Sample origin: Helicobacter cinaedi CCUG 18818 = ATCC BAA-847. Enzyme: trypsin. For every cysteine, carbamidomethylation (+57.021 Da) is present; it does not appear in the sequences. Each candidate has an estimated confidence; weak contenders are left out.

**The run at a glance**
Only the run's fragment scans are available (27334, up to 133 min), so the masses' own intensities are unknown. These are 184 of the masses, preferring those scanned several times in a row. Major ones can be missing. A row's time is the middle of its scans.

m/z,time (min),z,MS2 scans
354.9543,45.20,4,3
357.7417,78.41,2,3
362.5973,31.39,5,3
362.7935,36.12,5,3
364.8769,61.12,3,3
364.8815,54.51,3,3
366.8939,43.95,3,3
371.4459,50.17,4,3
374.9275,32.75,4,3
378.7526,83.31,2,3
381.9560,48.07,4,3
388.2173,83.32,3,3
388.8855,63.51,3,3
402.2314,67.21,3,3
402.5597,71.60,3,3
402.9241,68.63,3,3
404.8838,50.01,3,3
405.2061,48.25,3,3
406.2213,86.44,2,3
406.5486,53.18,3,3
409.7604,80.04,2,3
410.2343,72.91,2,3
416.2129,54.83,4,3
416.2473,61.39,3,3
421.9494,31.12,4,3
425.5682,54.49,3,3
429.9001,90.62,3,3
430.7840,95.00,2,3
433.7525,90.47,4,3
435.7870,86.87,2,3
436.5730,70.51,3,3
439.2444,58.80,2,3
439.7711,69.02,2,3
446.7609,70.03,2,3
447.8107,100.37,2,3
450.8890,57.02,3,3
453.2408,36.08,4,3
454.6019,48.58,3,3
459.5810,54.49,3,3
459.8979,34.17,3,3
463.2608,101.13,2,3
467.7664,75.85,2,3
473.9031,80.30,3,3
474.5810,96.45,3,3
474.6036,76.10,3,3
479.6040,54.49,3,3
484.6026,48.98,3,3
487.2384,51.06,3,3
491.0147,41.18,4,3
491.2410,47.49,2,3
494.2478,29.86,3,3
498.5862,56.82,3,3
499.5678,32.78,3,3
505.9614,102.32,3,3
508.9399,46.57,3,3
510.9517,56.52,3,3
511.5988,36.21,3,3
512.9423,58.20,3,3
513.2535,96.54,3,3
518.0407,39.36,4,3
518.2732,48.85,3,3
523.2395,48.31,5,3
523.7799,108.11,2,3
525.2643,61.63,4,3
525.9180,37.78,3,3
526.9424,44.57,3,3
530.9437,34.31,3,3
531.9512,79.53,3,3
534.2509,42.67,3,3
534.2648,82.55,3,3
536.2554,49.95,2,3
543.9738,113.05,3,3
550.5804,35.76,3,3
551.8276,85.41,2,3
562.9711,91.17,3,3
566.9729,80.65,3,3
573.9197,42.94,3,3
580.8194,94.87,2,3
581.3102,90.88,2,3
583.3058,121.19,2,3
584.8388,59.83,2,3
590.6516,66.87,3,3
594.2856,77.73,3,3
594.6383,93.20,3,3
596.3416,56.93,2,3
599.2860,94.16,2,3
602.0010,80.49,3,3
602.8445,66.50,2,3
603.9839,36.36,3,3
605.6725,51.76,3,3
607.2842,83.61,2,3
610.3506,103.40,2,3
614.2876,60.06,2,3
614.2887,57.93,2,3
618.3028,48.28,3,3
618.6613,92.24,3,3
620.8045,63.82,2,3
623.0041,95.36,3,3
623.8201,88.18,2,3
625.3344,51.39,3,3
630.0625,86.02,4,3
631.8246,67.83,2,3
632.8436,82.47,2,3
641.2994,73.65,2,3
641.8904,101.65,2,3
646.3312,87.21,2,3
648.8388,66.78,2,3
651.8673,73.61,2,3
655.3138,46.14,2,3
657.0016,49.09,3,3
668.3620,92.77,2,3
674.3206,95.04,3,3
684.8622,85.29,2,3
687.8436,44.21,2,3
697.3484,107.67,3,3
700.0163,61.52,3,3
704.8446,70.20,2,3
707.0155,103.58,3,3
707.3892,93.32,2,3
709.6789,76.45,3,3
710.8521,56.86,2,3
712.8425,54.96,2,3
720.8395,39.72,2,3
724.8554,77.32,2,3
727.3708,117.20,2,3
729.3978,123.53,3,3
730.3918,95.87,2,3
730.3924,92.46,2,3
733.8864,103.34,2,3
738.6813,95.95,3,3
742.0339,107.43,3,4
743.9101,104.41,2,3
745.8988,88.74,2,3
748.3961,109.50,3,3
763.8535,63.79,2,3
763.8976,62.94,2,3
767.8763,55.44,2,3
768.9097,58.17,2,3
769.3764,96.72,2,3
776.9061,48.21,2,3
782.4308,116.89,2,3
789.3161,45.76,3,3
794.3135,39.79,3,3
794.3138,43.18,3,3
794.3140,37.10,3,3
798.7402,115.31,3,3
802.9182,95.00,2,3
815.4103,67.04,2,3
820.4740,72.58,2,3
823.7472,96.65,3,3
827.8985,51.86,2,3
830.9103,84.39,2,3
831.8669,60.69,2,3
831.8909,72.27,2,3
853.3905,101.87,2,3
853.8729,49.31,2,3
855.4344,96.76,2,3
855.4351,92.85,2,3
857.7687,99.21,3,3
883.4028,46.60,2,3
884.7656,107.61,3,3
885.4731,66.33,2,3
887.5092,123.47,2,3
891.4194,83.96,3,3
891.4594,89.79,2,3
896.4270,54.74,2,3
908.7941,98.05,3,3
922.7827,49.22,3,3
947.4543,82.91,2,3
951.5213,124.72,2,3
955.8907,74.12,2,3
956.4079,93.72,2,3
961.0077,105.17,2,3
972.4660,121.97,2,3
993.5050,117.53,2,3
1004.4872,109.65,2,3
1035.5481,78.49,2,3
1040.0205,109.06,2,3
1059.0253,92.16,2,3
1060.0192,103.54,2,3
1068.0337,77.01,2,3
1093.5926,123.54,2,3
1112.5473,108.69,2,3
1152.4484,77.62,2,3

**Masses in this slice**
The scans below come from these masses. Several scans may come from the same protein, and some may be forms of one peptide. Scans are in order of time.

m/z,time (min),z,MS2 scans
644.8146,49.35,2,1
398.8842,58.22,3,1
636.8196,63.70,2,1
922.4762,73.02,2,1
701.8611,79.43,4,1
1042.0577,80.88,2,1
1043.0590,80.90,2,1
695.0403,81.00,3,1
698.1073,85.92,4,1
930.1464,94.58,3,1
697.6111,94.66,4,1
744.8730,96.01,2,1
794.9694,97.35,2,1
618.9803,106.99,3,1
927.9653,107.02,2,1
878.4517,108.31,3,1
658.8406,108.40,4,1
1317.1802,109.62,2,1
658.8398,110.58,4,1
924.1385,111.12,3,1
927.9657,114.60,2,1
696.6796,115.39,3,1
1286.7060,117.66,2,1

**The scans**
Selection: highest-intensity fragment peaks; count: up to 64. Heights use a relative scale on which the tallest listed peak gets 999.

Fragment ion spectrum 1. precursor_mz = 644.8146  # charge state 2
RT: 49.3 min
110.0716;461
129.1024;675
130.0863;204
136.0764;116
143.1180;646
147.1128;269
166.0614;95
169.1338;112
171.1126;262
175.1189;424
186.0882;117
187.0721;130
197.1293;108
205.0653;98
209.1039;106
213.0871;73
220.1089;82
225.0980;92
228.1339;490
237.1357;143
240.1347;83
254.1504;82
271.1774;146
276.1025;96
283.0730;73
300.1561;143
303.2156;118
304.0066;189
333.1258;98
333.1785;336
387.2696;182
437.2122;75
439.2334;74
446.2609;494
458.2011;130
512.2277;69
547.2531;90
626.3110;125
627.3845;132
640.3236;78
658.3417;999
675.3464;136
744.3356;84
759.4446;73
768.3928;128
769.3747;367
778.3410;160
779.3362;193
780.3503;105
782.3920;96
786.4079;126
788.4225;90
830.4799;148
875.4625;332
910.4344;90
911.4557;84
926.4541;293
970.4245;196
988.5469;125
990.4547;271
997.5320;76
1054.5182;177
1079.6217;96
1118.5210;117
Ion assignments: {"y1": 147.1128, "y3": 333.1785, "y4": 446.2609, "y6": 658.3417, "y7": 786.4079, "y9": 990.4547, "y11": 1118.5210, "b2": 171.1126, "b3": 228.1339, "y1-H2O": 129.1024, "y1-NH3": 130.0863, "y6-H2O": 640.3236, "y7-H2O": 768.3928, "y7-NH3": 769.3747, "y9-CH4SO": 926.4541, "y11-CH4SO": 1054.5182, "b6-CH4SO": 439.2334, "a2": 143.1180, "int GAG": 186.0882, "int AGM(ox)": 276.1025, "int IGE": 300.1561}
Matches:
- GLGAGM(ox)QPDIGEK (confident, 99%)
Source protein: Cell division protein FtsZ (ftsZ, A0AAI8QHS6)

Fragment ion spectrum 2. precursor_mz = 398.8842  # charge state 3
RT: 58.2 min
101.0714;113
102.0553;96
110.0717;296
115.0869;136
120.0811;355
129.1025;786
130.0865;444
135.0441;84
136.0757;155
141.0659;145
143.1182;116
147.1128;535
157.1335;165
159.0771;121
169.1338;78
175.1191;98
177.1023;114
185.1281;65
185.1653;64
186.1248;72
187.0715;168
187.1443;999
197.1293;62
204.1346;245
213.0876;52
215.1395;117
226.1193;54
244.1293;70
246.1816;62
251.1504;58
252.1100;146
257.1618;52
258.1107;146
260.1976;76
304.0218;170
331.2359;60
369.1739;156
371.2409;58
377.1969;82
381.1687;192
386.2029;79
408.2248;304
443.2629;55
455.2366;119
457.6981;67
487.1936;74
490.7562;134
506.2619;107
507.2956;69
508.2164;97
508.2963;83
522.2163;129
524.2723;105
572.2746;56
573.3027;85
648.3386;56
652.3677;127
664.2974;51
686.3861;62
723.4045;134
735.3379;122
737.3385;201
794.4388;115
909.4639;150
Ion assignments: {"y1": 147.1128, "y2": 246.1816, "y4": 524.2723, "y5": 652.3677, "y6": 723.4045, "y7": 794.4388, "y8": 909.4639, "y8 2+": 455.2366, "y9 2+": 490.7562, "b2": 215.1395, "y1-H2O": 129.1025, "y1-NH3": 130.0865, "y4-H2O": 506.2619, "b2-H2O": 197.1293, "a2": 187.1443, "int ADA": 258.1107, "int DAAK": 386.2029, "imm Y": 136.0757}
Matches:
- TLADAAKDYVK (confident, 99%)
Source protein: Cell division protein FtsZ (ftsZ, A0AAI8QHS6)

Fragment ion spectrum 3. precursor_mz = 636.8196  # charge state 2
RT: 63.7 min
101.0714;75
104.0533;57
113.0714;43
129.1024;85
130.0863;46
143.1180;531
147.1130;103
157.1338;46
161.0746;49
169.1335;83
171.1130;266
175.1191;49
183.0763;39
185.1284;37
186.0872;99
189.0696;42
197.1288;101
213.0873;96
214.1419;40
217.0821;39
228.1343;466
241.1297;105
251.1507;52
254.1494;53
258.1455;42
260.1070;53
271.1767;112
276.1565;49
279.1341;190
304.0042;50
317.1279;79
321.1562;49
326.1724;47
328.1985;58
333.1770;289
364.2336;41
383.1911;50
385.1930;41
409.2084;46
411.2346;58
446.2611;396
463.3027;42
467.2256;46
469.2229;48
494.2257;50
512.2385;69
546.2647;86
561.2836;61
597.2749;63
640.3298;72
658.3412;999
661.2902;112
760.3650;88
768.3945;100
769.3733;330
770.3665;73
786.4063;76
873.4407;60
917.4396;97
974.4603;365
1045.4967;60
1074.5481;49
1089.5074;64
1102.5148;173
Against scan 1, the neutral mass is about 15.99 Da lighter. Recurring here: that scan's b2, b3, y1, y3, y4, y6 and y7. Shifted by that mass: scan 1's y9 to 974.4603, y11 to 1102.5148.
Ion assignments: {"y1": 147.1130, "y2": 276.1565, "y3": 333.1770, "y4": 446.2611, "y5": 561.2836, "y6": 658.3412, "y7": 786.4063, "y8": 917.4396, "y9": 974.4603, "y10": 1045.4967, "y11": 1102.5148, "b2": 171.1130, "b3": 228.1343, "y1-H2O": 129.1024, "y1-NH3": 130.0863, "y2-H2O": 258.1455, "y6-H2O": 640.3298, "y7-H2O": 768.3945, "y7-NH3": 769.3733, "y7-NH3 2+": 385.1930, "b6-H2O": 469.2229, "a2": 143.1180, "int GM-CO": 161.0746, "int GAG": 186.0872, "int GM": 189.0696, "int PD": 213.0873, "int MQ": 260.1070, "int GMQ": 317.1279, "int PDI": 326.1724, "int PDIG": 383.1911, "int PDIGE": 512.2385, "imm Q": 101.0714, "imm M": 104.0533}
Matches:
- GLGAGMQPDIGEK (confident, 99%)
Source protein: Cell division protein FtsZ (ftsZ, A0AAI8QHS6)

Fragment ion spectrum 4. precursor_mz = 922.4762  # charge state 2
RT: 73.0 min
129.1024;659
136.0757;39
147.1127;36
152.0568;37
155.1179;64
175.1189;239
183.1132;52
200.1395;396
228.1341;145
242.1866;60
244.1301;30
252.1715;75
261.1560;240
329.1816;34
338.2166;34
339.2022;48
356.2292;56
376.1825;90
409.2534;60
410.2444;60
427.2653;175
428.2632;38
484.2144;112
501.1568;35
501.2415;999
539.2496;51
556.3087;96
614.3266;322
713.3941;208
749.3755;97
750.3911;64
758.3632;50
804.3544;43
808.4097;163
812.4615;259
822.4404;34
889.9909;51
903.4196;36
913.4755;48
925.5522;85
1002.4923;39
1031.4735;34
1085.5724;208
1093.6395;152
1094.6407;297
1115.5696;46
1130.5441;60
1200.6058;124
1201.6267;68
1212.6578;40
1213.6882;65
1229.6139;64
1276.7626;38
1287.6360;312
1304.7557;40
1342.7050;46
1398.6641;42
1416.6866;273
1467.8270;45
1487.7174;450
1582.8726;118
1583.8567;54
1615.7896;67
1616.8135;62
Ion assignments: {"y1": 175.1189, "y4": 501.2415, "y5": 614.3266, "y6": 713.3941, "y7": 812.4615, "y8": 925.5522, "y9": 1085.5724, "y10": 1200.6058, "y11": 1287.6360, "y12": 1416.6866, "y13": 1487.7174, "y14 2+": 808.4097, "b2": 228.1341, "b3": 356.2292, "b4": 427.2653, "b5": 556.3087, "b7": 758.3632, "b9": 1031.4735, "b10": 1130.5441, "b11": 1229.6139, "b12": 1342.7050, "y4-NH3": 484.2144, "y12-H2O": 1398.6641, "b3-H2O": 338.2166, "b3-NH3": 339.2022, "b4-H2O": 409.2534, "b4-NH3": 410.2444, "a2": 200.1395, "a11": 1201.6267, "int LK": 242.1866, "int KAE": 329.1816}
Matches:
- NLKAESDCIVVIPNDR isolated at M+1 (confident, 99%)
Source protein: Cell division protein FtsZ (ftsZ, A0AAI8QHS6)

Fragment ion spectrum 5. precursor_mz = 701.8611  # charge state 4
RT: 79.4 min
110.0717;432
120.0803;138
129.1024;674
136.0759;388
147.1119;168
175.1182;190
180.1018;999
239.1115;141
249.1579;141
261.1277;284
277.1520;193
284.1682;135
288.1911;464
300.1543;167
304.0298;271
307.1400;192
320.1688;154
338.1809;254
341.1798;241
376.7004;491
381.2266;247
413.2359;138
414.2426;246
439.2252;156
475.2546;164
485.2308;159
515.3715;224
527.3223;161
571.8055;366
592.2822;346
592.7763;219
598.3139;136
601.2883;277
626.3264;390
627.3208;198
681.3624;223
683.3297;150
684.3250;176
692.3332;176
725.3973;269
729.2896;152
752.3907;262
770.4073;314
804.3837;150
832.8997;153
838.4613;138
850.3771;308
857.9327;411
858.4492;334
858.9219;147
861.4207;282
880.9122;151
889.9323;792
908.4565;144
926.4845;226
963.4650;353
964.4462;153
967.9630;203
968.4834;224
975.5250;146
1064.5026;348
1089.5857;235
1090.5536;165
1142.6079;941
Ion assignments: {"y1": 147.1119, "y2": 284.1682, "y3": 381.2266, "y6": 626.3264, "y7": 725.3973, "y8": 838.4613, "y9": 975.5250, "y10": 1089.5857, "y15 2+": 804.3837, "y16 2+": 832.8997, "y17 2+": 861.4207, "y18 2+": 889.9323, "y20 2+": 967.9630, "b5": 485.2308, "b6": 598.3139, "b8": 770.4073, "b10": 926.4845, "y1-H2O": 129.1024, "y18-CH4SO 2+": 857.9327, "y18-H2O 2+": 880.9122, "b7-H2O": 681.3624, "b8-H2O": 752.3907, "imm H": 110.0717}
Matches:
- QEGAVITAVGVGGGGSNM(ox)INHLVGTSPHK isolated at M+1 (confident, 99%)
Source protein: Cell division protein FtsZ (ftsZ, A0AAI8QHS6)

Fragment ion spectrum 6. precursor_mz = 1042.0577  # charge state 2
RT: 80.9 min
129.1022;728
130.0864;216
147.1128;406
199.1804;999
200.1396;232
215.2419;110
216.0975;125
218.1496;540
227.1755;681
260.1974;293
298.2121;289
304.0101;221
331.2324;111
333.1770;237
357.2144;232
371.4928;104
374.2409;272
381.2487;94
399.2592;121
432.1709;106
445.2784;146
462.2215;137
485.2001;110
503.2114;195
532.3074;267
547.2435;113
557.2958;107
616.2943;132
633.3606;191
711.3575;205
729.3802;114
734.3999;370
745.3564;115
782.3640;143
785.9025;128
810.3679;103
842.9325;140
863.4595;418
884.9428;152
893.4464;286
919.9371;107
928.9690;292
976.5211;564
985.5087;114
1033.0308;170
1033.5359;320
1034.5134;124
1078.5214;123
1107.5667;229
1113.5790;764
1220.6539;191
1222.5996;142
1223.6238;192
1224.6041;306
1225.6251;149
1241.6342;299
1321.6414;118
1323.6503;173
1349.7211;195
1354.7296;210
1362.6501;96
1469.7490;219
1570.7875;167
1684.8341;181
Ion assignments: {"y1": 147.1128, "y2": 260.1974, "y3": 374.2409, "y4": 445.2784, "y5": 532.3074, "y6": 633.3606, "y7": 734.3999, "y8": 863.4595, "y9": 976.5211, "y10": 1113.5790, "y10 2+": 557.2958, "y11": 1241.6342, "y12": 1354.7296, "y13": 1469.7490, "y14": 1570.7875, "y14 2+": 785.9025, "y15": 1684.8341, "y15 2+": 842.9325, "y16 2+": 893.4464, "y17 2+": 928.9690, "y18 2+": 985.5087, "b2": 227.1755, "b3": 298.2121, "b4": 399.2592, "b7": 729.3802, "b10": 1107.5667, "b11": 1220.6539, "b12": 1349.7211, "y1-H2O": 129.1022, "y1-NH3": 130.0864, "y3-NH3": 357.2144, "y11-H2O": 1223.6238, "y11-NH3": 1224.6041, "y16-NH3 2+": 884.9428, "b4-H2O": 381.2487, "b7-H2O": 711.3575, "a2": 199.1804, "parent-H2O 2+": 1033.0308, "parent-NH3 2+": 1033.5359, "int TN": 216.0975, "int TNTD": 432.1709}
Matches:
- LIATNTDIQHLETTSANIK (confident, 99%)
Source protein: Cell division protein FtsZ (ftsZ, A0AAI8QHS6)

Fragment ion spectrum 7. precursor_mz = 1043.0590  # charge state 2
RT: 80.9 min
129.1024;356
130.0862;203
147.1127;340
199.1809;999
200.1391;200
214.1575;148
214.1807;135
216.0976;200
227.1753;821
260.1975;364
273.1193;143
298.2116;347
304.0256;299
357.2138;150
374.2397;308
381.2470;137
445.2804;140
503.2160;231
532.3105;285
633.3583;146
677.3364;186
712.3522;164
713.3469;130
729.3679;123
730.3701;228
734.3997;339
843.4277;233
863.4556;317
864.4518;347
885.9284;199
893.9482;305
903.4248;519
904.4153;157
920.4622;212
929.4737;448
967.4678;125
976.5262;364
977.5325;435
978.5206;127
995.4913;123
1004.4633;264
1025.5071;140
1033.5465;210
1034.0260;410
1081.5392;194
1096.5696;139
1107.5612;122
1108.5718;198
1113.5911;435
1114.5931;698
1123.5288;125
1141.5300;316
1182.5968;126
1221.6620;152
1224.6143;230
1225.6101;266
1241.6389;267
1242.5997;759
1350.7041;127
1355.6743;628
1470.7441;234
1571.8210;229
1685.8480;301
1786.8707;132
Ion assignments: {"y1": 147.1127, "y2": 260.1975, "y3": 374.2397, "y4": 445.2804, "y5": 532.3105, "y6": 633.3583, "y7": 734.3997, "y8": 863.4556, "y9": 976.5262, "y10": 1113.5911, "y11": 1241.6389, "y15": 1685.8480, "y15 2+": 843.4277, "y16": 1786.8707, "y16 2+": 893.9482, "y17 2+": 929.4737, "b2": 227.1753, "b3": 298.2116, "b7": 730.3701, "b10": 1108.5718, "b11": 1221.6620, "b12": 1350.7041, "y1-H2O": 129.1024, "y1-NH3": 130.0862, "y3-NH3": 357.2138, "y10-NH3": 1096.5696, "y11-NH3": 1224.6143, "y17-H2O 2+": 920.4622, "b4-H2O": 381.2470, "b7-H2O": 712.3522, "b7-NH3": 713.3469, "a2": 199.1809, "parent-H2O 2+": 1033.5465, "parent-NH3 2+": 1034.0260, "int SAN": 273.1193, "y8 M+1": 864.4518, "y9 M+1": 977.5325, "y10 M+1": 1114.5931, "y11-NH3 M+1": 1225.6101}
Matches:
- LIATN(deam)TDIQHLETTSANIK isolated at M+1 (fairly confident, 85%)
Source protein: Cell division protein FtsZ (ftsZ, A0AAI8QHS6)

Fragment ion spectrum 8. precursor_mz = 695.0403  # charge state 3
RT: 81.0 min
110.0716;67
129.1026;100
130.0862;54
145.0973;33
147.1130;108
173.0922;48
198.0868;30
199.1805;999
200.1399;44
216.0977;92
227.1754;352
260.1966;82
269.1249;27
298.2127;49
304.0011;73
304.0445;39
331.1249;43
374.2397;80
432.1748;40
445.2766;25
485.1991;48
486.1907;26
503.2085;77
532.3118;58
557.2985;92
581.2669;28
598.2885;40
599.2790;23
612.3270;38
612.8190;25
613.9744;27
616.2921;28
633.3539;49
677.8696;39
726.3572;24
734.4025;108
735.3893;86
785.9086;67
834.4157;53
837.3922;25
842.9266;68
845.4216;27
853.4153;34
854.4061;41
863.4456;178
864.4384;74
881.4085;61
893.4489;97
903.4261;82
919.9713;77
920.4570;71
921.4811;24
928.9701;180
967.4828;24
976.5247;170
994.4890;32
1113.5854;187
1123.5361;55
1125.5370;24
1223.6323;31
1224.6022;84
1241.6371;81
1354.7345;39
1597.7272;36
Same neutral mass as scan 6, in a different charge state and at about the same time. Shared peaks include that scan's y10, y10 2+, y11, y12, y14 2+, y15 2+, y16 2+ and y17 2+.
Ion assignments: {"y1": 147.1130, "y2": 260.1966, "y3": 374.2397, "y4": 445.2766, "y5": 532.3118, "y6": 633.3539, "y7": 734.4025, "y8": 863.4456, "y9": 976.5247, "y10": 1113.5854, "y10 2+": 557.2985, "y11": 1241.6371, "y12": 1354.7345, "y12 2+": 677.8696, "y13 2+": 735.3893, "y14 2+": 785.9086, "y15 2+": 842.9266, "y16 2+": 893.4489, "y17 2+": 928.9701, "b2": 227.1754, "b3": 298.2127, "y1-H2O": 129.1026, "y1-NH3": 130.0862, "y11-H2O": 1223.6323, "y11-H2O 2+": 612.3270, "y11-NH3 2+": 612.8190, "y15-NH3 2+": 834.4157, "y17-H2O 2+": 919.9713, "y17-NH3 2+": 920.4570, "a2": 199.1805, "int AT-CO": 145.0973, "int AT": 173.0922, "int TN-H2O": 198.0868, "int TN": 216.0977, "int NTD": 331.1249, "int TNTD": 432.1748, "imm H": 110.0716}
Matches:
- LIATNTDIQHLETTSANIK (confident, 99%)
Source protein: Cell division protein FtsZ (ftsZ, A0AAI8QHS6)

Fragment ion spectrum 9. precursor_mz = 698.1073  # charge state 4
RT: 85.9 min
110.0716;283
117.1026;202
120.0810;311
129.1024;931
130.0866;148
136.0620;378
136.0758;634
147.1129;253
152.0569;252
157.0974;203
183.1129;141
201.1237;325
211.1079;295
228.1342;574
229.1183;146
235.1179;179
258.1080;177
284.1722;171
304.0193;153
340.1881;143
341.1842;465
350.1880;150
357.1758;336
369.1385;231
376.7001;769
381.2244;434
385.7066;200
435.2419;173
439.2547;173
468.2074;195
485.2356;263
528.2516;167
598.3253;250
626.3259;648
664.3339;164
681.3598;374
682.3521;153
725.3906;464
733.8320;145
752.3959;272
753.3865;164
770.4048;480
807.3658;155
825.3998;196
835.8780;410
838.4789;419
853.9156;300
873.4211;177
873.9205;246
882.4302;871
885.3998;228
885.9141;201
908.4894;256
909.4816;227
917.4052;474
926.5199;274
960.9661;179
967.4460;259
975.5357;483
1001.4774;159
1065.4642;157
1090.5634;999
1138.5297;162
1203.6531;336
Ion assignments: {"y1": 147.1129, "y2": 284.1722, "y3": 381.2244, "y6": 626.3259, "y7": 725.3906, "y8": 838.4789, "y9": 975.5357, "y10": 1090.5634, "y11": 1203.6531, "y16 2+": 825.3998, "y17 2+": 853.9156, "y18 2+": 882.4302, "b2": 258.1080, "b5": 485.2356, "b6": 598.3253, "b8": 770.4048, "y1-H2O": 129.1024, "y1-NH3": 130.0866, "y18-H2O 2+": 873.4211, "y18-NH3 2+": 873.9205, "b4-NH3": 369.1385, "b5-NH3": 468.2074, "b7-H2O": 681.3598, "b8-H2O": 752.3959, "b10-H2O": 908.4894, "int VG": 157.0974, "int IN(deam)-CO": 201.1237, "int GAV": 228.1342, "int IN(deam)": 229.1183, "int PH": 235.1179, "int EGAV": 357.1758, "imm H": 110.0716}
Matches:
- QEGAVITAVGVGGGGSNMIN(deam)HLVGTSPHK isolated at M+1 (fairly confident, 90%)
Source protein: Cell division protein FtsZ (ftsZ, A0AAI8QHS6)

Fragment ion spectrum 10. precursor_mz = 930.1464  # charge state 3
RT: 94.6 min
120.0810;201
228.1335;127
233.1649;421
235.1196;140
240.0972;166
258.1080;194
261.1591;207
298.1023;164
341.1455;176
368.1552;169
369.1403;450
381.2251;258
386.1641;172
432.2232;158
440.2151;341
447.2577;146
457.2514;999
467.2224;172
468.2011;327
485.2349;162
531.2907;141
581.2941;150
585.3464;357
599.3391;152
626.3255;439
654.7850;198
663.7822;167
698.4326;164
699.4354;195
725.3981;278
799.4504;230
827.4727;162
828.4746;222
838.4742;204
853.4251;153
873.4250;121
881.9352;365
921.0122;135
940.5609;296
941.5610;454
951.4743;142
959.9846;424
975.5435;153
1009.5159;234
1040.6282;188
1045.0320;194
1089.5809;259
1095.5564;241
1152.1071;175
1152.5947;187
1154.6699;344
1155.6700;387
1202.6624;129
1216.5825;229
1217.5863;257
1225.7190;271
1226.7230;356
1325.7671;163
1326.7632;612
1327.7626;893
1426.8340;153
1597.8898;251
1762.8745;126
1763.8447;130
Ion assignments: {"y3": 381.2251, "y6": 626.3255, "y7": 725.3981, "y8": 838.4742, "y9": 975.5435, "y10": 1089.5809, "y11": 1202.6624, "y17 2+": 853.4251, "y18": 1762.8745, "y18 2+": 881.9352, "y20 2+": 959.9846, "y21 2+": 1009.5159, "y22 2+": 1045.0320, "y23 2+": 1095.5564, "y24 2+": 1152.1071, "b2": 258.1080, "b4": 386.1641, "b5": 485.2349, "y18-NH3 2+": 873.4250, "y20-NH3 2+": 951.4743, "b2-H2O": 240.0972, "b3-NH3": 298.1023, "b4-H2O": 368.1552, "b4-NH3": 369.1403, "b5-H2O": 467.2224, "b6-NH3": 581.2941, "int GAV": 228.1335}
Matches:
- QEGAVITAVGVGGGGSNMINHLVGTSPHK isolated at M+1 (confident, 99%)
Source protein: Cell division protein FtsZ (ftsZ, A0AAI8QHS6)

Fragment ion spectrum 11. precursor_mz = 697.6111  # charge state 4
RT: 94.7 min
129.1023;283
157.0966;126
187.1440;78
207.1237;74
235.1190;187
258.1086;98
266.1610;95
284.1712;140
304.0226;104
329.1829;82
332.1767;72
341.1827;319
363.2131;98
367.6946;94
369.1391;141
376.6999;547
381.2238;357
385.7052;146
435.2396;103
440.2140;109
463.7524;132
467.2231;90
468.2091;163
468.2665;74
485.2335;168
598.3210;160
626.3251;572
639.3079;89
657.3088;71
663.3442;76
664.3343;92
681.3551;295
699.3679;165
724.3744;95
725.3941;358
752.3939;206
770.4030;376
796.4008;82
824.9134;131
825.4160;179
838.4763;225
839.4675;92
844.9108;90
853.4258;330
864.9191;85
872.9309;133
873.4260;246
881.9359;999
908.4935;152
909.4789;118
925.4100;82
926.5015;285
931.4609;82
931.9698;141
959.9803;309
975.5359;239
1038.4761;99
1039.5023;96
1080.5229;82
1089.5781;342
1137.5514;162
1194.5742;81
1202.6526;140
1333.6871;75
Ion assignments: {"y2": 284.1712, "y3": 381.2238, "y6": 626.3251, "y7": 725.3941, "y8": 838.4763, "y9": 975.5359, "y10": 1089.5781, "y11": 1202.6526, "y12": 1333.6871, "y13 2+": 724.3744, "y15 2+": 796.4008, "y16 2+": 824.9134, "y17 2+": 853.4258, "y18 2+": 881.9359, "y19 2+": 931.4609, "y20 2+": 959.9803, "b2": 258.1086, "b5": 485.2335, "b6": 598.3210, "b7": 699.3679, "b8": 770.4030, "b10": 926.5015, "y1-H2O": 129.1023, "y2-H2O": 266.1610, "y3-H2O": 363.2131, "y17-NH3 2+": 844.9108, "y18-H2O 2+": 872.9309, "y18-NH3 2+": 873.4260, "b4-NH3": 369.1391, "b5-H2O": 467.2231, "b5-NH3": 468.2091, "b7-H2O": 681.3551, "b8-H2O": 752.3939, "b10-H2O": 908.4935, "int VG": 157.0966, "int PH-CO": 207.1237, "int PH": 235.1190, "int TAVG": 329.1829, "y16 2+ M+1": 825.4160, "y19 2+ M+1": 931.9698}
Matches:
- QEGAVITAVGVGGGGSNMINHLVGTSPHK (confident, 99%)
Source protein: Cell division protein FtsZ (ftsZ, A0AAI8QHS6)

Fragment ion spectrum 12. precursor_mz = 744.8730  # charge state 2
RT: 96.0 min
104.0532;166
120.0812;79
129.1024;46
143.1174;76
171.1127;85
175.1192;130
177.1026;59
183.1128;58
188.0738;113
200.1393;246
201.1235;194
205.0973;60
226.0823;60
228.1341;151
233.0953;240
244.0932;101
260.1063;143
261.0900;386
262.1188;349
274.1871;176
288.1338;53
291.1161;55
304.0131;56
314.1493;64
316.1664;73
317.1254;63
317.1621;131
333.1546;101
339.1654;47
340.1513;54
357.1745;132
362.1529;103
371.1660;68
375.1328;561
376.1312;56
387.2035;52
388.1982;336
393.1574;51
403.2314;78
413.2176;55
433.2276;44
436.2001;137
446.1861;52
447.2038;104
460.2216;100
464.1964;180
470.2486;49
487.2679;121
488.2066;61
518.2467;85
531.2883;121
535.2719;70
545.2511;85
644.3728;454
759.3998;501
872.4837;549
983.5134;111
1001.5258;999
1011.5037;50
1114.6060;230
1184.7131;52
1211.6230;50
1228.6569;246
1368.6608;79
Ion assignments: {"y1": 175.1192, "y2": 274.1871, "y3": 403.2314, "y4": 531.2883, "y5": 644.3728, "y6": 759.3998, "y7": 872.4837, "y8": 1001.5258, "y9": 1114.6060, "y10": 1228.6569, "b2": 261.0900, "b3": 375.1328, "y8-H2O": 983.5134, "y10-NH3": 1211.6230, "a2": 233.0953, "int NI-CO": 200.1393, "int EN-H2O": 226.0823, "int NI": 228.1341, "int EN": 244.0932, "int ENI-H2O": 339.1654, "int ENI": 357.1745, "imm M": 104.0532}
Matches:
- MENIEIDIQEVR (confident, 99%)
Source protein: Cell division protein FtsZ (ftsZ, A0AAI8QHS6)

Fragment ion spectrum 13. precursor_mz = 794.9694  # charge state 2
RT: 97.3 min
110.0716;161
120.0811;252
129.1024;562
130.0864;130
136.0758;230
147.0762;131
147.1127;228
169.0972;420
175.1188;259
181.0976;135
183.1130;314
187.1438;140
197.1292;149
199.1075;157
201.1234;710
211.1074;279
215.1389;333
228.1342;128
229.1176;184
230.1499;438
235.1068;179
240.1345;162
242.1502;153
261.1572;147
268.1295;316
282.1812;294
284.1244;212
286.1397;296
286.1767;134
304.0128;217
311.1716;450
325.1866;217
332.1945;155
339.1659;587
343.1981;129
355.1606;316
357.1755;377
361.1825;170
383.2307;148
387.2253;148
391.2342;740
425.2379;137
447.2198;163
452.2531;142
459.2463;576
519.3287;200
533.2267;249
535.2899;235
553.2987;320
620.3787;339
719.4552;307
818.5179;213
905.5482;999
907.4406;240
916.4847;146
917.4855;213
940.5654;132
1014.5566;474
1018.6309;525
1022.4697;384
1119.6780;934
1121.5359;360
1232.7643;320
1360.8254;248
Ion assignments: {"y1": 147.1127, "y3": 391.2342, "y4": 519.3287, "y5": 620.3787, "y6": 719.4552, "y7": 818.5179, "y8": 905.5482, "y9": 1018.6309, "y10": 1119.6780, "y11": 1232.7643, "y13": 1360.8254, "b2": 229.1176, "b3": 286.1397, "b4": 357.1755, "y1-H2O": 129.1024, "y1-NH3": 130.0864, "b2-H2O": 211.1074, "b3-H2O": 268.1295, "b4-H2O": 339.1659, "b5-H2O": 452.2531, "b6-H2O": 553.2987, "a2": 201.1234, "int LT-CO": 187.1438, "int LT-H2O": 197.1292, "int LT": 215.1389, "int VGA": 228.1342, "int TK": 230.1499, "int GAL": 242.1502, "int ALT": 286.1767, "int GALT": 343.1981, "int SVVT": 387.2253, "imm F": 120.0811}
Matches:
- EVGALTISVVTKPFK (confident, 99%)
Source protein: Cell division protein FtsZ (ftsZ, A0AAI8QHS6)

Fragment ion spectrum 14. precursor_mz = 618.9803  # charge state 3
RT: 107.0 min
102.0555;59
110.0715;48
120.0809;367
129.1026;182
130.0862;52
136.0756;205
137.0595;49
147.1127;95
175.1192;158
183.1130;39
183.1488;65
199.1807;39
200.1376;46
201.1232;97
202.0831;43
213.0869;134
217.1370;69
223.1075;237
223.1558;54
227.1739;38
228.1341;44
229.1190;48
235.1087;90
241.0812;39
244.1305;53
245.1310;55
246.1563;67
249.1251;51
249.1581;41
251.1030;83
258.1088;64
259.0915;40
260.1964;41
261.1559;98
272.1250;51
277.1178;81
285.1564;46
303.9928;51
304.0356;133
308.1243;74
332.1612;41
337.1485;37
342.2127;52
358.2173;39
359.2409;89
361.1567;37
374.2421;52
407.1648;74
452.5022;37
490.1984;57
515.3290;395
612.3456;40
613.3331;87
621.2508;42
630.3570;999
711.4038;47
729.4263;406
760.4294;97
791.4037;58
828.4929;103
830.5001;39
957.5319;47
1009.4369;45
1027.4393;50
Ion assignments: {"y1": 175.1192, "y2": 246.1563, "y3": 359.2409, "y5": 515.3290, "y6": 630.3570, "y7": 729.4263, "y8": 828.4929, "y9": 957.5319, "b2": 251.1030, "b3": 308.1243, "b9": 1027.4393, "y3-NH3": 342.2127, "y6-NH3": 613.3331, "a2": 223.1075, "int VQ-CO": 200.1376, "int EV-CO": 201.1232, "int VQ": 228.1341, "int EV": 229.1190, "int SF": 235.1087, "int FE-CO": 249.1251, "int QE": 258.1088, "int VN(deam)G": 272.1250, "int FE": 277.1178, "int GVQ": 285.1564, "imm E": 102.0555, "imm F": 120.0809, "imm Y": 136.0756}
Matches:
- SYGVQESFEVVN(deam)GVLAR (confident, 99%)
Source protein: Cell division protein FtsZ (ftsZ, A0AAI8QHS6)

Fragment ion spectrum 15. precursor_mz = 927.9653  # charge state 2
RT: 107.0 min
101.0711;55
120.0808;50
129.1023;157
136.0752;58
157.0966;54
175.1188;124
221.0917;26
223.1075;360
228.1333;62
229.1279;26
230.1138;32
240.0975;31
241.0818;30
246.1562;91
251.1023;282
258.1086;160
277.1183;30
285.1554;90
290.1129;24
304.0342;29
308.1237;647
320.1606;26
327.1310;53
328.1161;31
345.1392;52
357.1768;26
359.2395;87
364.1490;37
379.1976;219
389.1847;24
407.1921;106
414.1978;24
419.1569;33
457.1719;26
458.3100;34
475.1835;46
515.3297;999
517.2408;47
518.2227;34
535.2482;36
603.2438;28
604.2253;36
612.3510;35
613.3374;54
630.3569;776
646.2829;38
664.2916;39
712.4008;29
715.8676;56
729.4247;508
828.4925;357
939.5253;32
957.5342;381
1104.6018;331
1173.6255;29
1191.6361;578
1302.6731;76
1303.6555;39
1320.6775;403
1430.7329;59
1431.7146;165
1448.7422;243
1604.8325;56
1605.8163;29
The same neutral mass as scan 14, in a different charge state and at about the same time. The peaks in common include that scan's y1, y2, y3, y5, y6, y7, y8 and y9.
Ion assignments: {"y1": 175.1188, "y2": 246.1562, "y3": 359.2395, "y4": 458.3100, "y5": 515.3297, "y6": 630.3569, "y7": 729.4247, "y8": 828.4925, "y9": 957.5342, "y10": 1104.6018, "y11": 1191.6361, "y12": 1320.6775, "y13": 1448.7422, "y15": 1604.8325, "b2": 251.1023, "b3": 308.1237, "b4": 407.1921, "b5": 535.2482, "b6": 664.2916, "y2-NH3": 229.1279, "y7-NH3": 712.4008, "y9-H2O": 939.5253, "y11-H2O": 1173.6255, "y12-H2O": 1302.6731, "y12-NH3": 1303.6555, "y13-H2O": 1430.7329, "y13-NH3": 1431.7146, "y13-H2O 2+": 715.8676, "b3-H2O": 290.1129, "b4-H2O": 389.1847, "b5-H2O": 517.2408, "b5-NH3": 518.2227, "b6-H2O": 646.2829, "a2": 223.1075, "a4": 379.1976, "int GV-CO": 129.1023, "int GV": 157.0966, "int YG": 221.0917, "int VQ": 228.1333, "int QE-CO": 230.1138, "int QE-H2O": 240.0975, "int QE": 258.1086, "int FE": 277.1183, "int GVQ": 285.1554, "int YGV": 320.1606, "int QES-H2O": 327.1310, "int QES": 345.1392, "int VQE": 357.1768, "int ESF": 364.1490, "int GVQE": 414.1978, "imm Q": 101.0711, "imm F": 120.0808, "imm Y": 136.0752}
Matches:
- SYGVQESFEVVN(deam)GVLAR (confident, 99%)
Source protein: Cell division protein FtsZ (ftsZ, A0AAI8QHS6)

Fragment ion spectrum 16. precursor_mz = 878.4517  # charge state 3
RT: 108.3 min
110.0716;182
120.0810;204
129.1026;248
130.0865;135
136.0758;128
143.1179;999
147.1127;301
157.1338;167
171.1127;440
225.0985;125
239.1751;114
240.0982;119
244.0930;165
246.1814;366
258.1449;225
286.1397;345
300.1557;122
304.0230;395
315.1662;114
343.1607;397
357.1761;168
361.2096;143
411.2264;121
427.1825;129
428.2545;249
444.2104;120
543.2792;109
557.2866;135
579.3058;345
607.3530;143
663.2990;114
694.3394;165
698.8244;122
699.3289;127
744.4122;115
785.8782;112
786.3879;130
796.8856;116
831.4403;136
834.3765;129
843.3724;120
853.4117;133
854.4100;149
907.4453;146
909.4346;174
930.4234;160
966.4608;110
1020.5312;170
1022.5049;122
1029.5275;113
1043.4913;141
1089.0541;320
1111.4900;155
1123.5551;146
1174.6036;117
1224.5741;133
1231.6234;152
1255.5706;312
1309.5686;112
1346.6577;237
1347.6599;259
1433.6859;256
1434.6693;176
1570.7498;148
Ion assignments: {"y1": 147.1127, "y2": 246.1814, "y3": 361.2096, "y6": 694.3394, "y8": 907.4453, "y9": 1020.5312, "y12": 1346.6577, "y13": 1433.6859, "y14": 1570.7498, "y14 2+": 785.8782, "y15 2+": 854.4100, "y20 2+": 1089.0541, "y23 2+": 1231.6234, "b2": 171.1127, "b3": 286.1397, "b4": 343.1607, "b6": 543.2792, "y1-H2O": 129.1026, "y1-NH3": 130.0865, "a2": 143.1179, "a3": 258.1449, "a4": 315.1662, "int HS": 225.0985, "imm H": 110.0716, "imm F": 120.0810, "y12 M+1": 1347.6599}
Matches:
- AVN(deam)GISGVILHHSPNDINVDFADVK isolated at M+1 (fairly confident, 90%)
Source protein: Cell division protein FtsZ (ftsZ, A0AAI8QHS6)

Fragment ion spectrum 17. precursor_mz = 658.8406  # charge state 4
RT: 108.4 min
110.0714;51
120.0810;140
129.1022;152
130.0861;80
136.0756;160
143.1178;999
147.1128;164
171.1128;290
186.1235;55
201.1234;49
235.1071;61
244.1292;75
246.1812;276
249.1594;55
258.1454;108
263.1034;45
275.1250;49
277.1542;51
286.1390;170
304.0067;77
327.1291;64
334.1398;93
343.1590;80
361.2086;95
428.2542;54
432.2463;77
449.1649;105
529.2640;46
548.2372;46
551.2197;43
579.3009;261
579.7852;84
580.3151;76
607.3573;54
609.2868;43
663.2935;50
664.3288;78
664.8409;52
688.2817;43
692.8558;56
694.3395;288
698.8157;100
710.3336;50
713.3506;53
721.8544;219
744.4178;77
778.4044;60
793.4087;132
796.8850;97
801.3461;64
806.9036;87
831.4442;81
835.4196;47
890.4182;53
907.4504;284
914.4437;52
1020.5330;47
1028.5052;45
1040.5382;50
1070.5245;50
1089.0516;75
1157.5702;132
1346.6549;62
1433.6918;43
Ion assignments: {"y1": 147.1128, "y2": 246.1812, "y3": 361.2086, "y4": 432.2463, "y6": 694.3395, "y7": 793.4087, "y8": 907.4504, "y9": 1020.5330, "y12": 1346.6549, "y13": 1433.6918, "y20 2+": 1089.0516, "b2": 171.1128, "b3": 286.1390, "b4": 343.1590, "b16 2+": 806.9036, "y1-H2O": 129.1022, "y1-NH3": 130.0861, "y8-NH3": 890.4182, "a2": 143.1178, "a3": 258.1454, "int IS": 201.1234, "int DF-CO": 235.1071, "int SGV": 244.1292, "int DF": 263.1034, "int HH": 275.1250, "int PND": 327.1291, "int DFA": 334.1398, "int DFAD": 449.1649, "imm H": 110.0714, "imm F": 120.0810}
Matches:
- AVN(deam)GISGVILHHSPNDINVDFADVK (confident, 98%)
Source protein: Cell division protein FtsZ (ftsZ, A0AAI8QHS6)

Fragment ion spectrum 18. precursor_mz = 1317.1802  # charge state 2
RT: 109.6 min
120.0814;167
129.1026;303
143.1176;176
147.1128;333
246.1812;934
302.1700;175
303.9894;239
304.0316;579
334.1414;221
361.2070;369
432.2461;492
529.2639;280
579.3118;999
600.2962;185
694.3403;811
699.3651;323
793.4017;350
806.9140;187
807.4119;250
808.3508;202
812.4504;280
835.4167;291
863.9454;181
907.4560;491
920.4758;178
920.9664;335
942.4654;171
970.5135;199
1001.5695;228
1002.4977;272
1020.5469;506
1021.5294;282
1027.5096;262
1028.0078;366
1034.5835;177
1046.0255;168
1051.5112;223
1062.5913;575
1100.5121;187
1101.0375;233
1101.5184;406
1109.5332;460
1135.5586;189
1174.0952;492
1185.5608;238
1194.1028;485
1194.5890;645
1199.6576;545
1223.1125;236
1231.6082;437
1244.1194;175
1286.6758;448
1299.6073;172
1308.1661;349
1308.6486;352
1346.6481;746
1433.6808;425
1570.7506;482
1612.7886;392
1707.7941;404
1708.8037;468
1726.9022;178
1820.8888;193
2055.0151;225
Ion assignments: {"y1": 147.1128, "y2": 246.1812, "y3": 361.2070, "y4": 432.2461, "y5": 579.3118, "y6": 694.3403, "y7": 793.4017, "y8": 907.4560, "y9": 1020.5469, "y10": 1135.5586, "y12": 1346.6481, "y13": 1433.6808, "y14": 1570.7506, "y15": 1707.7941, "y16": 1820.8888, "y22 2+": 1174.0952, "y23 2+": 1231.6082, "b7": 600.2962, "b8": 699.3651, "b9": 812.4504, "b11": 1062.5913, "b12": 1199.6576, "b13": 1286.6758, "b16": 1612.7886, "b16 2+": 806.9140, "b18 2+": 920.4758, "b20 2+": 1027.5096, "b21 2+": 1101.0375, "b23 2+": 1194.1028, "y1-H2O": 129.1026, "y23-NH3 2+": 1223.1125, "b23-NH3 2+": 1185.5608, "a2": 143.1176, "parent-NH3 2+": 1308.1661, "int DFA": 334.1414, "imm F": 120.0814, "b16 2+ M+1": 807.4119, "b20 2+ M+1": 1028.0078, "y15 M+1": 1708.8037}
Matches:
- AVN(deam)GISGVILHHSPNDINVDFADVK isolated at M+1 (fairly confident, 90%)
Source protein: Cell division protein FtsZ (ftsZ, A0AAI8QHS6)

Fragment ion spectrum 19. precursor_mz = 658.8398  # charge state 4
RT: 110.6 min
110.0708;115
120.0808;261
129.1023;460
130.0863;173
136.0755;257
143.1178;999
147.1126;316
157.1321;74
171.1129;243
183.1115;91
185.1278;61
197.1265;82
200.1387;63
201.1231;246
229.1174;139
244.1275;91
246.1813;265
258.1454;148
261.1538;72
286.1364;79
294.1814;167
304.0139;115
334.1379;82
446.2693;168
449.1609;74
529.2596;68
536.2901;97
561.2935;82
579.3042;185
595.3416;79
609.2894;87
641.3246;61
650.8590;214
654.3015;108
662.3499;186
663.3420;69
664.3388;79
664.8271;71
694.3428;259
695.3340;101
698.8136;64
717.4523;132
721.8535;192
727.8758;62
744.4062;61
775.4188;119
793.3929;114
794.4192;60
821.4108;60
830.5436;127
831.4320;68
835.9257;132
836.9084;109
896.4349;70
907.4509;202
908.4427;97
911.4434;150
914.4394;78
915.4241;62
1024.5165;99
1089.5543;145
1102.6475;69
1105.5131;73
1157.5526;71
Ion assignments: {"y1": 147.1126, "y2": 246.1813, "y6": 694.3428, "y8": 907.4509, "y16 2+": 911.4434, "y20 2+": 1089.5543, "y23 3+": 821.4108, "b2": 171.1129, "y1-H2O": 129.1023, "y1-NH3": 130.0863, "a2": 143.1178, "int SGV": 244.1275, "int GIS": 258.1454, "int DFA": 334.1379, "imm H": 110.0708, "imm F": 120.0808}
Matches:
- AVNGISGVILHHSPN(deam)DINVDFADVK (doubtful, 35%)
- AVN(deam)GISGVILHHSPNDINVDFADVK (doubtful, 25%)
- AVNGISGVILHHSPNDIN(deam)VDFADVK (doubtful, 5%)
Source protein: Cell division protein FtsZ (ftsZ, A0AAI8QHS6), if the peptide is right

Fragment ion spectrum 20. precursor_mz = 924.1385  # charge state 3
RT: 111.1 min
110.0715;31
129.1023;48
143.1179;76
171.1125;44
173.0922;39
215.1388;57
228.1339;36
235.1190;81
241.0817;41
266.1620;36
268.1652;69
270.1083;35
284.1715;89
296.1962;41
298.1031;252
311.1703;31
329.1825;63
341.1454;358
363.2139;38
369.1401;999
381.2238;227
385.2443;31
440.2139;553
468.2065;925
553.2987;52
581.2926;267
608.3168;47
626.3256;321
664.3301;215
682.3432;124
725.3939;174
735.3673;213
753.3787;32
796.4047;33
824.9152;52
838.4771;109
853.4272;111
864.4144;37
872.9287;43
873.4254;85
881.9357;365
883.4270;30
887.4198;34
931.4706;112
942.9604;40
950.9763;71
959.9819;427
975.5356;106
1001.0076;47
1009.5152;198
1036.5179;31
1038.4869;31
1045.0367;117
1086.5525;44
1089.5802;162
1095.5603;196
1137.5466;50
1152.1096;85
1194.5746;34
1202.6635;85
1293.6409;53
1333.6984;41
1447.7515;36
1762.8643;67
Compared with scan 11, this peptide measures about 17.02 Da lighter. Shared peaks include scan 11's y11, y12, y15 2+, y16 2+, y17 2+, y18 2+, y19 2+ and y20 2+. Moved by the same mass: that scan's b2 to 241.0817, b5 to 468.2065, b6 to 581.2926, b7 to 682.3432, b8 to 753.3787.
Ion assignments: {"y2": 284.1715, "y3": 381.2238, "y6": 626.3256, "y7": 725.3939, "y8": 838.4771, "y9": 975.5356, "y10": 1089.5802, "y11": 1202.6635, "y12": 1333.6984, "y13": 1447.7515, "y15 2+": 796.4047, "y16 2+": 824.9152, "y17 2+": 853.4272, "y18": 1762.8643, "y18 2+": 881.9357, "y19 2+": 931.4706, "y20 2+": 959.9819, "y21 2+": 1009.5152, "y22 2+": 1045.0367, "y23 2+": 1095.5603, "y24 2+": 1152.1096, "b2": 241.0817, "b3": 298.1031, "b4": 369.1401, "b5": 468.2065, "b6": 581.2926, "b7": 682.3432, "b8": 753.3787, "y1-H2O": 129.1023, "y2-H2O": 266.1620, "y3-H2O": 363.2139, "y6-H2O": 608.3168, "y18-H2O 2+": 872.9287, "y18-NH3 2+": 873.4254, "y20-H2O 2+": 950.9763, "y21-NH3 2+": 1001.0076, "y22-NH3 2+": 1036.5179, "y23-H2O 2+": 1086.5525, "b7-H2O": 664.3301, "b8-H2O": 735.3673, "a3": 270.1083, "a4": 341.1454, "a5": 440.2139, "a6": 553.2987, "int AV-CO": 143.1179, "int AV": 171.1125, "int TA": 173.0922, "int IT": 215.1388, "int IN": 228.1339, "int PH": 235.1190, "int TAVG": 329.1825, "int AVIT": 385.2443, "imm H": 110.0715}
Matches:
- (pyro)-QEGAVITAVGVGGGGSNMINHLVGTSPHK (confident, 99%)
Source protein: Cell division protein FtsZ (ftsZ, A0AAI8QHS6)

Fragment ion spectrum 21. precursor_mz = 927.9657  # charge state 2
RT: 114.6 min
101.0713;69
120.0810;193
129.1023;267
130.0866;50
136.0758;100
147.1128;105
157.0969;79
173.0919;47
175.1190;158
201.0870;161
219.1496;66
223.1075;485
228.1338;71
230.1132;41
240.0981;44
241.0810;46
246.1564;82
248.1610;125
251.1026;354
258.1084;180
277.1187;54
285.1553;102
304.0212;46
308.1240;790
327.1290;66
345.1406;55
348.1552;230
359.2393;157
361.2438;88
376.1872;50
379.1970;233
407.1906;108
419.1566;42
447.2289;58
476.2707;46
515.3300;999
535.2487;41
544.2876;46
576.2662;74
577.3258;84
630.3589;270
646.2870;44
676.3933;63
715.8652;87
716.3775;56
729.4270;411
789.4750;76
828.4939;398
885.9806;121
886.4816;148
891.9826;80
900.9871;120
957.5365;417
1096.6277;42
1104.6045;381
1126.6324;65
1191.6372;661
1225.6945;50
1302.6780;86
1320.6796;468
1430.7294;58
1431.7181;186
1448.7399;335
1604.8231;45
Same precursor as scan 15, but 8 min later. Recurring here: that scan's y7, y8, y9, y10, y11, y12, y13 and y15.
Ion assignments: {"y1": 175.1190, "y2": 246.1564, "y3": 359.2393, "y5": 515.3300, "y6": 630.3589, "y7": 729.4270, "y8": 828.4939, "y9": 957.5365, "y10": 1104.6045, "y11": 1191.6372, "y12": 1320.6796, "y13": 1448.7399, "y15": 1604.8231, "b2": 251.1026, "b3": 308.1240, "b4": 407.1906, "b5": 535.2487, "y10-NH3 2+": 544.2876, "y12-H2O": 1302.6780, "y13-H2O": 1430.7294, "y13-NH3": 1431.7181, "y13-H2O 2+": 715.8652, "b6-H2O": 646.2870, "a2": 223.1075, "a4": 379.1970, "int GV-CO": 129.1023, "int GV": 157.0969, "int VQ": 228.1338, "int QE-CO": 230.1132, "int QE-H2O": 240.0981, "int QE": 258.1084, "int FE": 277.1187, "int GVQ": 285.1553, "int QES-H2O": 327.1290, "int QES": 345.1406, "int FEV": 376.1872, "imm Q": 101.0713, "imm F": 120.0810, "imm Y": 136.0758}
Matches:
- SYGVQESFEVVN(deam)GVLAR (confident, 99%)
Source protein: Cell division protein FtsZ (ftsZ, A0AAI8QHS6)

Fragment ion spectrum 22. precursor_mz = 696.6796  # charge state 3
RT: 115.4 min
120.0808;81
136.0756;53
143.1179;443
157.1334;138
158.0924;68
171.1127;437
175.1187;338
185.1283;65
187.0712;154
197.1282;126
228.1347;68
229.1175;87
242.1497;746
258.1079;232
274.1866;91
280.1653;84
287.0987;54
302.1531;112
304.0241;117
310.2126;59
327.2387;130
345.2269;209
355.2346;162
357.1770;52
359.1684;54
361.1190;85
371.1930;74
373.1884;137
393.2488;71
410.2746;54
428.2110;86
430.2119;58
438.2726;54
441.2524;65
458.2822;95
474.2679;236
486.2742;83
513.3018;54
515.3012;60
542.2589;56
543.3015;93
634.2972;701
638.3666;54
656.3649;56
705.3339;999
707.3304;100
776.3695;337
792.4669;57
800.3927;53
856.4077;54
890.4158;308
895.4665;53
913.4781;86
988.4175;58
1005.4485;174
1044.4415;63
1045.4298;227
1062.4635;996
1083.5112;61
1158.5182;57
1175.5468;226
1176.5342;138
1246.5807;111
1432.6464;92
Ion assignments: {"y1": 175.1187, "y2": 274.1866, "y3": 345.2269, "y4": 474.2679, "y5": 634.2972, "y6": 705.3339, "y7": 776.3695, "y8": 890.4158, "y9": 1005.4485, "y10": 1062.4635, "y11": 1175.5468, "y12": 1246.5807, "y14": 1432.6464, "b2": 171.1127, "b3": 242.1497, "b4": 355.2346, "b5": 486.2742, "b6": 543.3015, "b10": 913.4781, "y1-NH3": 158.0924, "y9-NH3": 988.4175, "y10-H2O": 1044.4415, "y10-NH3": 1045.4298, "y11-NH3": 1158.5182, "b7-H2O": 638.3666, "b10-H2O": 895.4665, "a2": 143.1179, "a4": 327.2387, "a5": 458.2822, "a6": 515.3012, "int LA-CO": 157.1334, "int LA": 185.1283, "int GE": 187.0712, "int GIG": 228.1347, "int GEA": 258.1079, "int GDN": 287.0987, "int LMG": 302.1531, "int GIGE": 357.1770, "int ACE": 361.1190, "int IGEA": 371.1930, "int ALMG": 373.1884}
Matches:
- GLALMGIGEAIGDNAACEAVR (confident, 99%)
Source protein: Cell division protein FtsZ (ftsZ, A0AAI8QHS6)

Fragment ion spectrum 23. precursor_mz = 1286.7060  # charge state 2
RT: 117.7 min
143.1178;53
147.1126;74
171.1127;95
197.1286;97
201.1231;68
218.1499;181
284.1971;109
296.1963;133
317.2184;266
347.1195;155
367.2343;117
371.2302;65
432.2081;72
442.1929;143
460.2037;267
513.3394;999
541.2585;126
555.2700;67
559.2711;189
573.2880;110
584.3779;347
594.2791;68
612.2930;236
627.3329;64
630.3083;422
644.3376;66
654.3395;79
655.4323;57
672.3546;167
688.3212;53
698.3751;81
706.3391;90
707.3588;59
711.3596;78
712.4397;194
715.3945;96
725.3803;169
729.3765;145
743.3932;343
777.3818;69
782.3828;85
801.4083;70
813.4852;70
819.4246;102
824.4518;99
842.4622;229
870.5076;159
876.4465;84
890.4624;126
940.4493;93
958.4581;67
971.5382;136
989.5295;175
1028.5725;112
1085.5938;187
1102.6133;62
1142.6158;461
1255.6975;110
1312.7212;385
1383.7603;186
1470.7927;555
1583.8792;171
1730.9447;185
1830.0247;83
Ion assignments: {"y1": 147.1126, "y2": 218.1499, "y3": 317.2184, "y5": 513.3394, "y6": 584.3779, "y8": 712.4397, "y9": 813.4852, "y10": 870.5076, "y12": 1028.5725, "y13": 1085.5938, "y14": 1142.6158, "y15": 1255.6975, "y16": 1312.7212, "y17": 1383.7603, "y18": 1470.7927, "y19": 1583.8792, "y20": 1730.9447, "y21": 1830.0247, "b2": 171.1127, "b3": 284.1971, "b4": 371.2302, "b7": 630.3083, "b8": 743.3932, "b9": 842.4622, "b10": 989.5295, "b11": 1102.6133, "y2-NH3": 201.1231, "b7-H2O": 612.2930, "b8-H2O": 725.3803, "b9-H2O": 824.4518, "a2": 143.1178, "a8": 715.3945, "int PV": 197.1286, "int PVV": 296.1963, "int SGSD": 347.1195, "int APVV": 367.2343}
Matches:
- AVLSGSDIVFISAGLGGGTGTGAAPVVAK (confident, 99%)
Source protein: Cell division protein FtsZ (ftsZ, A0AAI8QHS6)

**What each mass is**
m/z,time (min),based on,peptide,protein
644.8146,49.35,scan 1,GLGAGM(ox)QPDIGEK,ftsZ
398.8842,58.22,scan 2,TLADAAKDYVK,ftsZ
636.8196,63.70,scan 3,GLGAGMQPDIGEK,ftsZ
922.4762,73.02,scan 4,NLKAESDCIVVIPNDR isolated at M+1,ftsZ
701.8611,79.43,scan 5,QEGAVITAVGVGGGGSNM(ox)INHLVGTSPHK isolated at M+1,ftsZ
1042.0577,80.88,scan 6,LIATNTDIQHLETTSANIK,ftsZ
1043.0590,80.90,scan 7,LIATN(deam)TDIQHLETTSANIK isolated at M+1,ftsZ
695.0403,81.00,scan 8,LIATNTDIQHLETTSANIK,ftsZ
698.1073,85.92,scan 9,QEGAVITAVGVGGGGSNMIN(deam)HLVGTSPHK isolated at M+1,ftsZ
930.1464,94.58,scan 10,QEGAVITAVGVGGGGSNMINHLVGTSPHK isolated at M+1,ftsZ
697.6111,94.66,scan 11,QEGAVITAVGVGGGGSNMINHLVGTSPHK,ftsZ
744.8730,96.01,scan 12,MENIEIDIQEVR,ftsZ
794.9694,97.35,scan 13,EVGALTISVVTKPFK,ftsZ
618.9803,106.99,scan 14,SYGVQESFEVVN(deam)GVLAR,ftsZ
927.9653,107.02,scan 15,SYGVQESFEVVN(deam)GVLAR,ftsZ
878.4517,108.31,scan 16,AVN(deam)GISGVILHHSPNDINVDFADVK isolated at M+1,ftsZ
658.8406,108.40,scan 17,AVN(deam)GISGVILHHSPNDINVDFADVK,ftsZ
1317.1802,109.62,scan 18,AVN(deam)GISGVILHHSPNDINVDFADVK isolated at M+1,ftsZ
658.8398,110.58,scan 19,AVNGISGVILHHSPN(deam)DINVDFADVK (only a guess),"ftsZ, if the peptide is right"
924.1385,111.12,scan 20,(pyro)-QEGAVITAVGVGGGGSNMINHLVGTSPHK,ftsZ
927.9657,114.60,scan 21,SYGVQESFEVVN(deam)GVLAR,ftsZ
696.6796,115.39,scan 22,GLALMGIGEAIGDNAACEAVR,ftsZ
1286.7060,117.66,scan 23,AVLSGSDIVFISAGLGGGTGTGAAPVVAK,ftsZ

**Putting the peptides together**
- Scans 1, 2, 3, 4, 5, 6, 7, 8, 9, 10, 11, 12, 13, 14, 15, 16, 17, 18, 20, 21, 22 and 23: 11 peptides of Cell division protein FtsZ (ftsZ, A0AAI8QHS6). These scans cover residues 1-41, 45-63, 73-85, 96-124, 128-142, 158-173, 181-222, 229-249 and 305-315 of its 379 residues. Scan 19 may belong here too.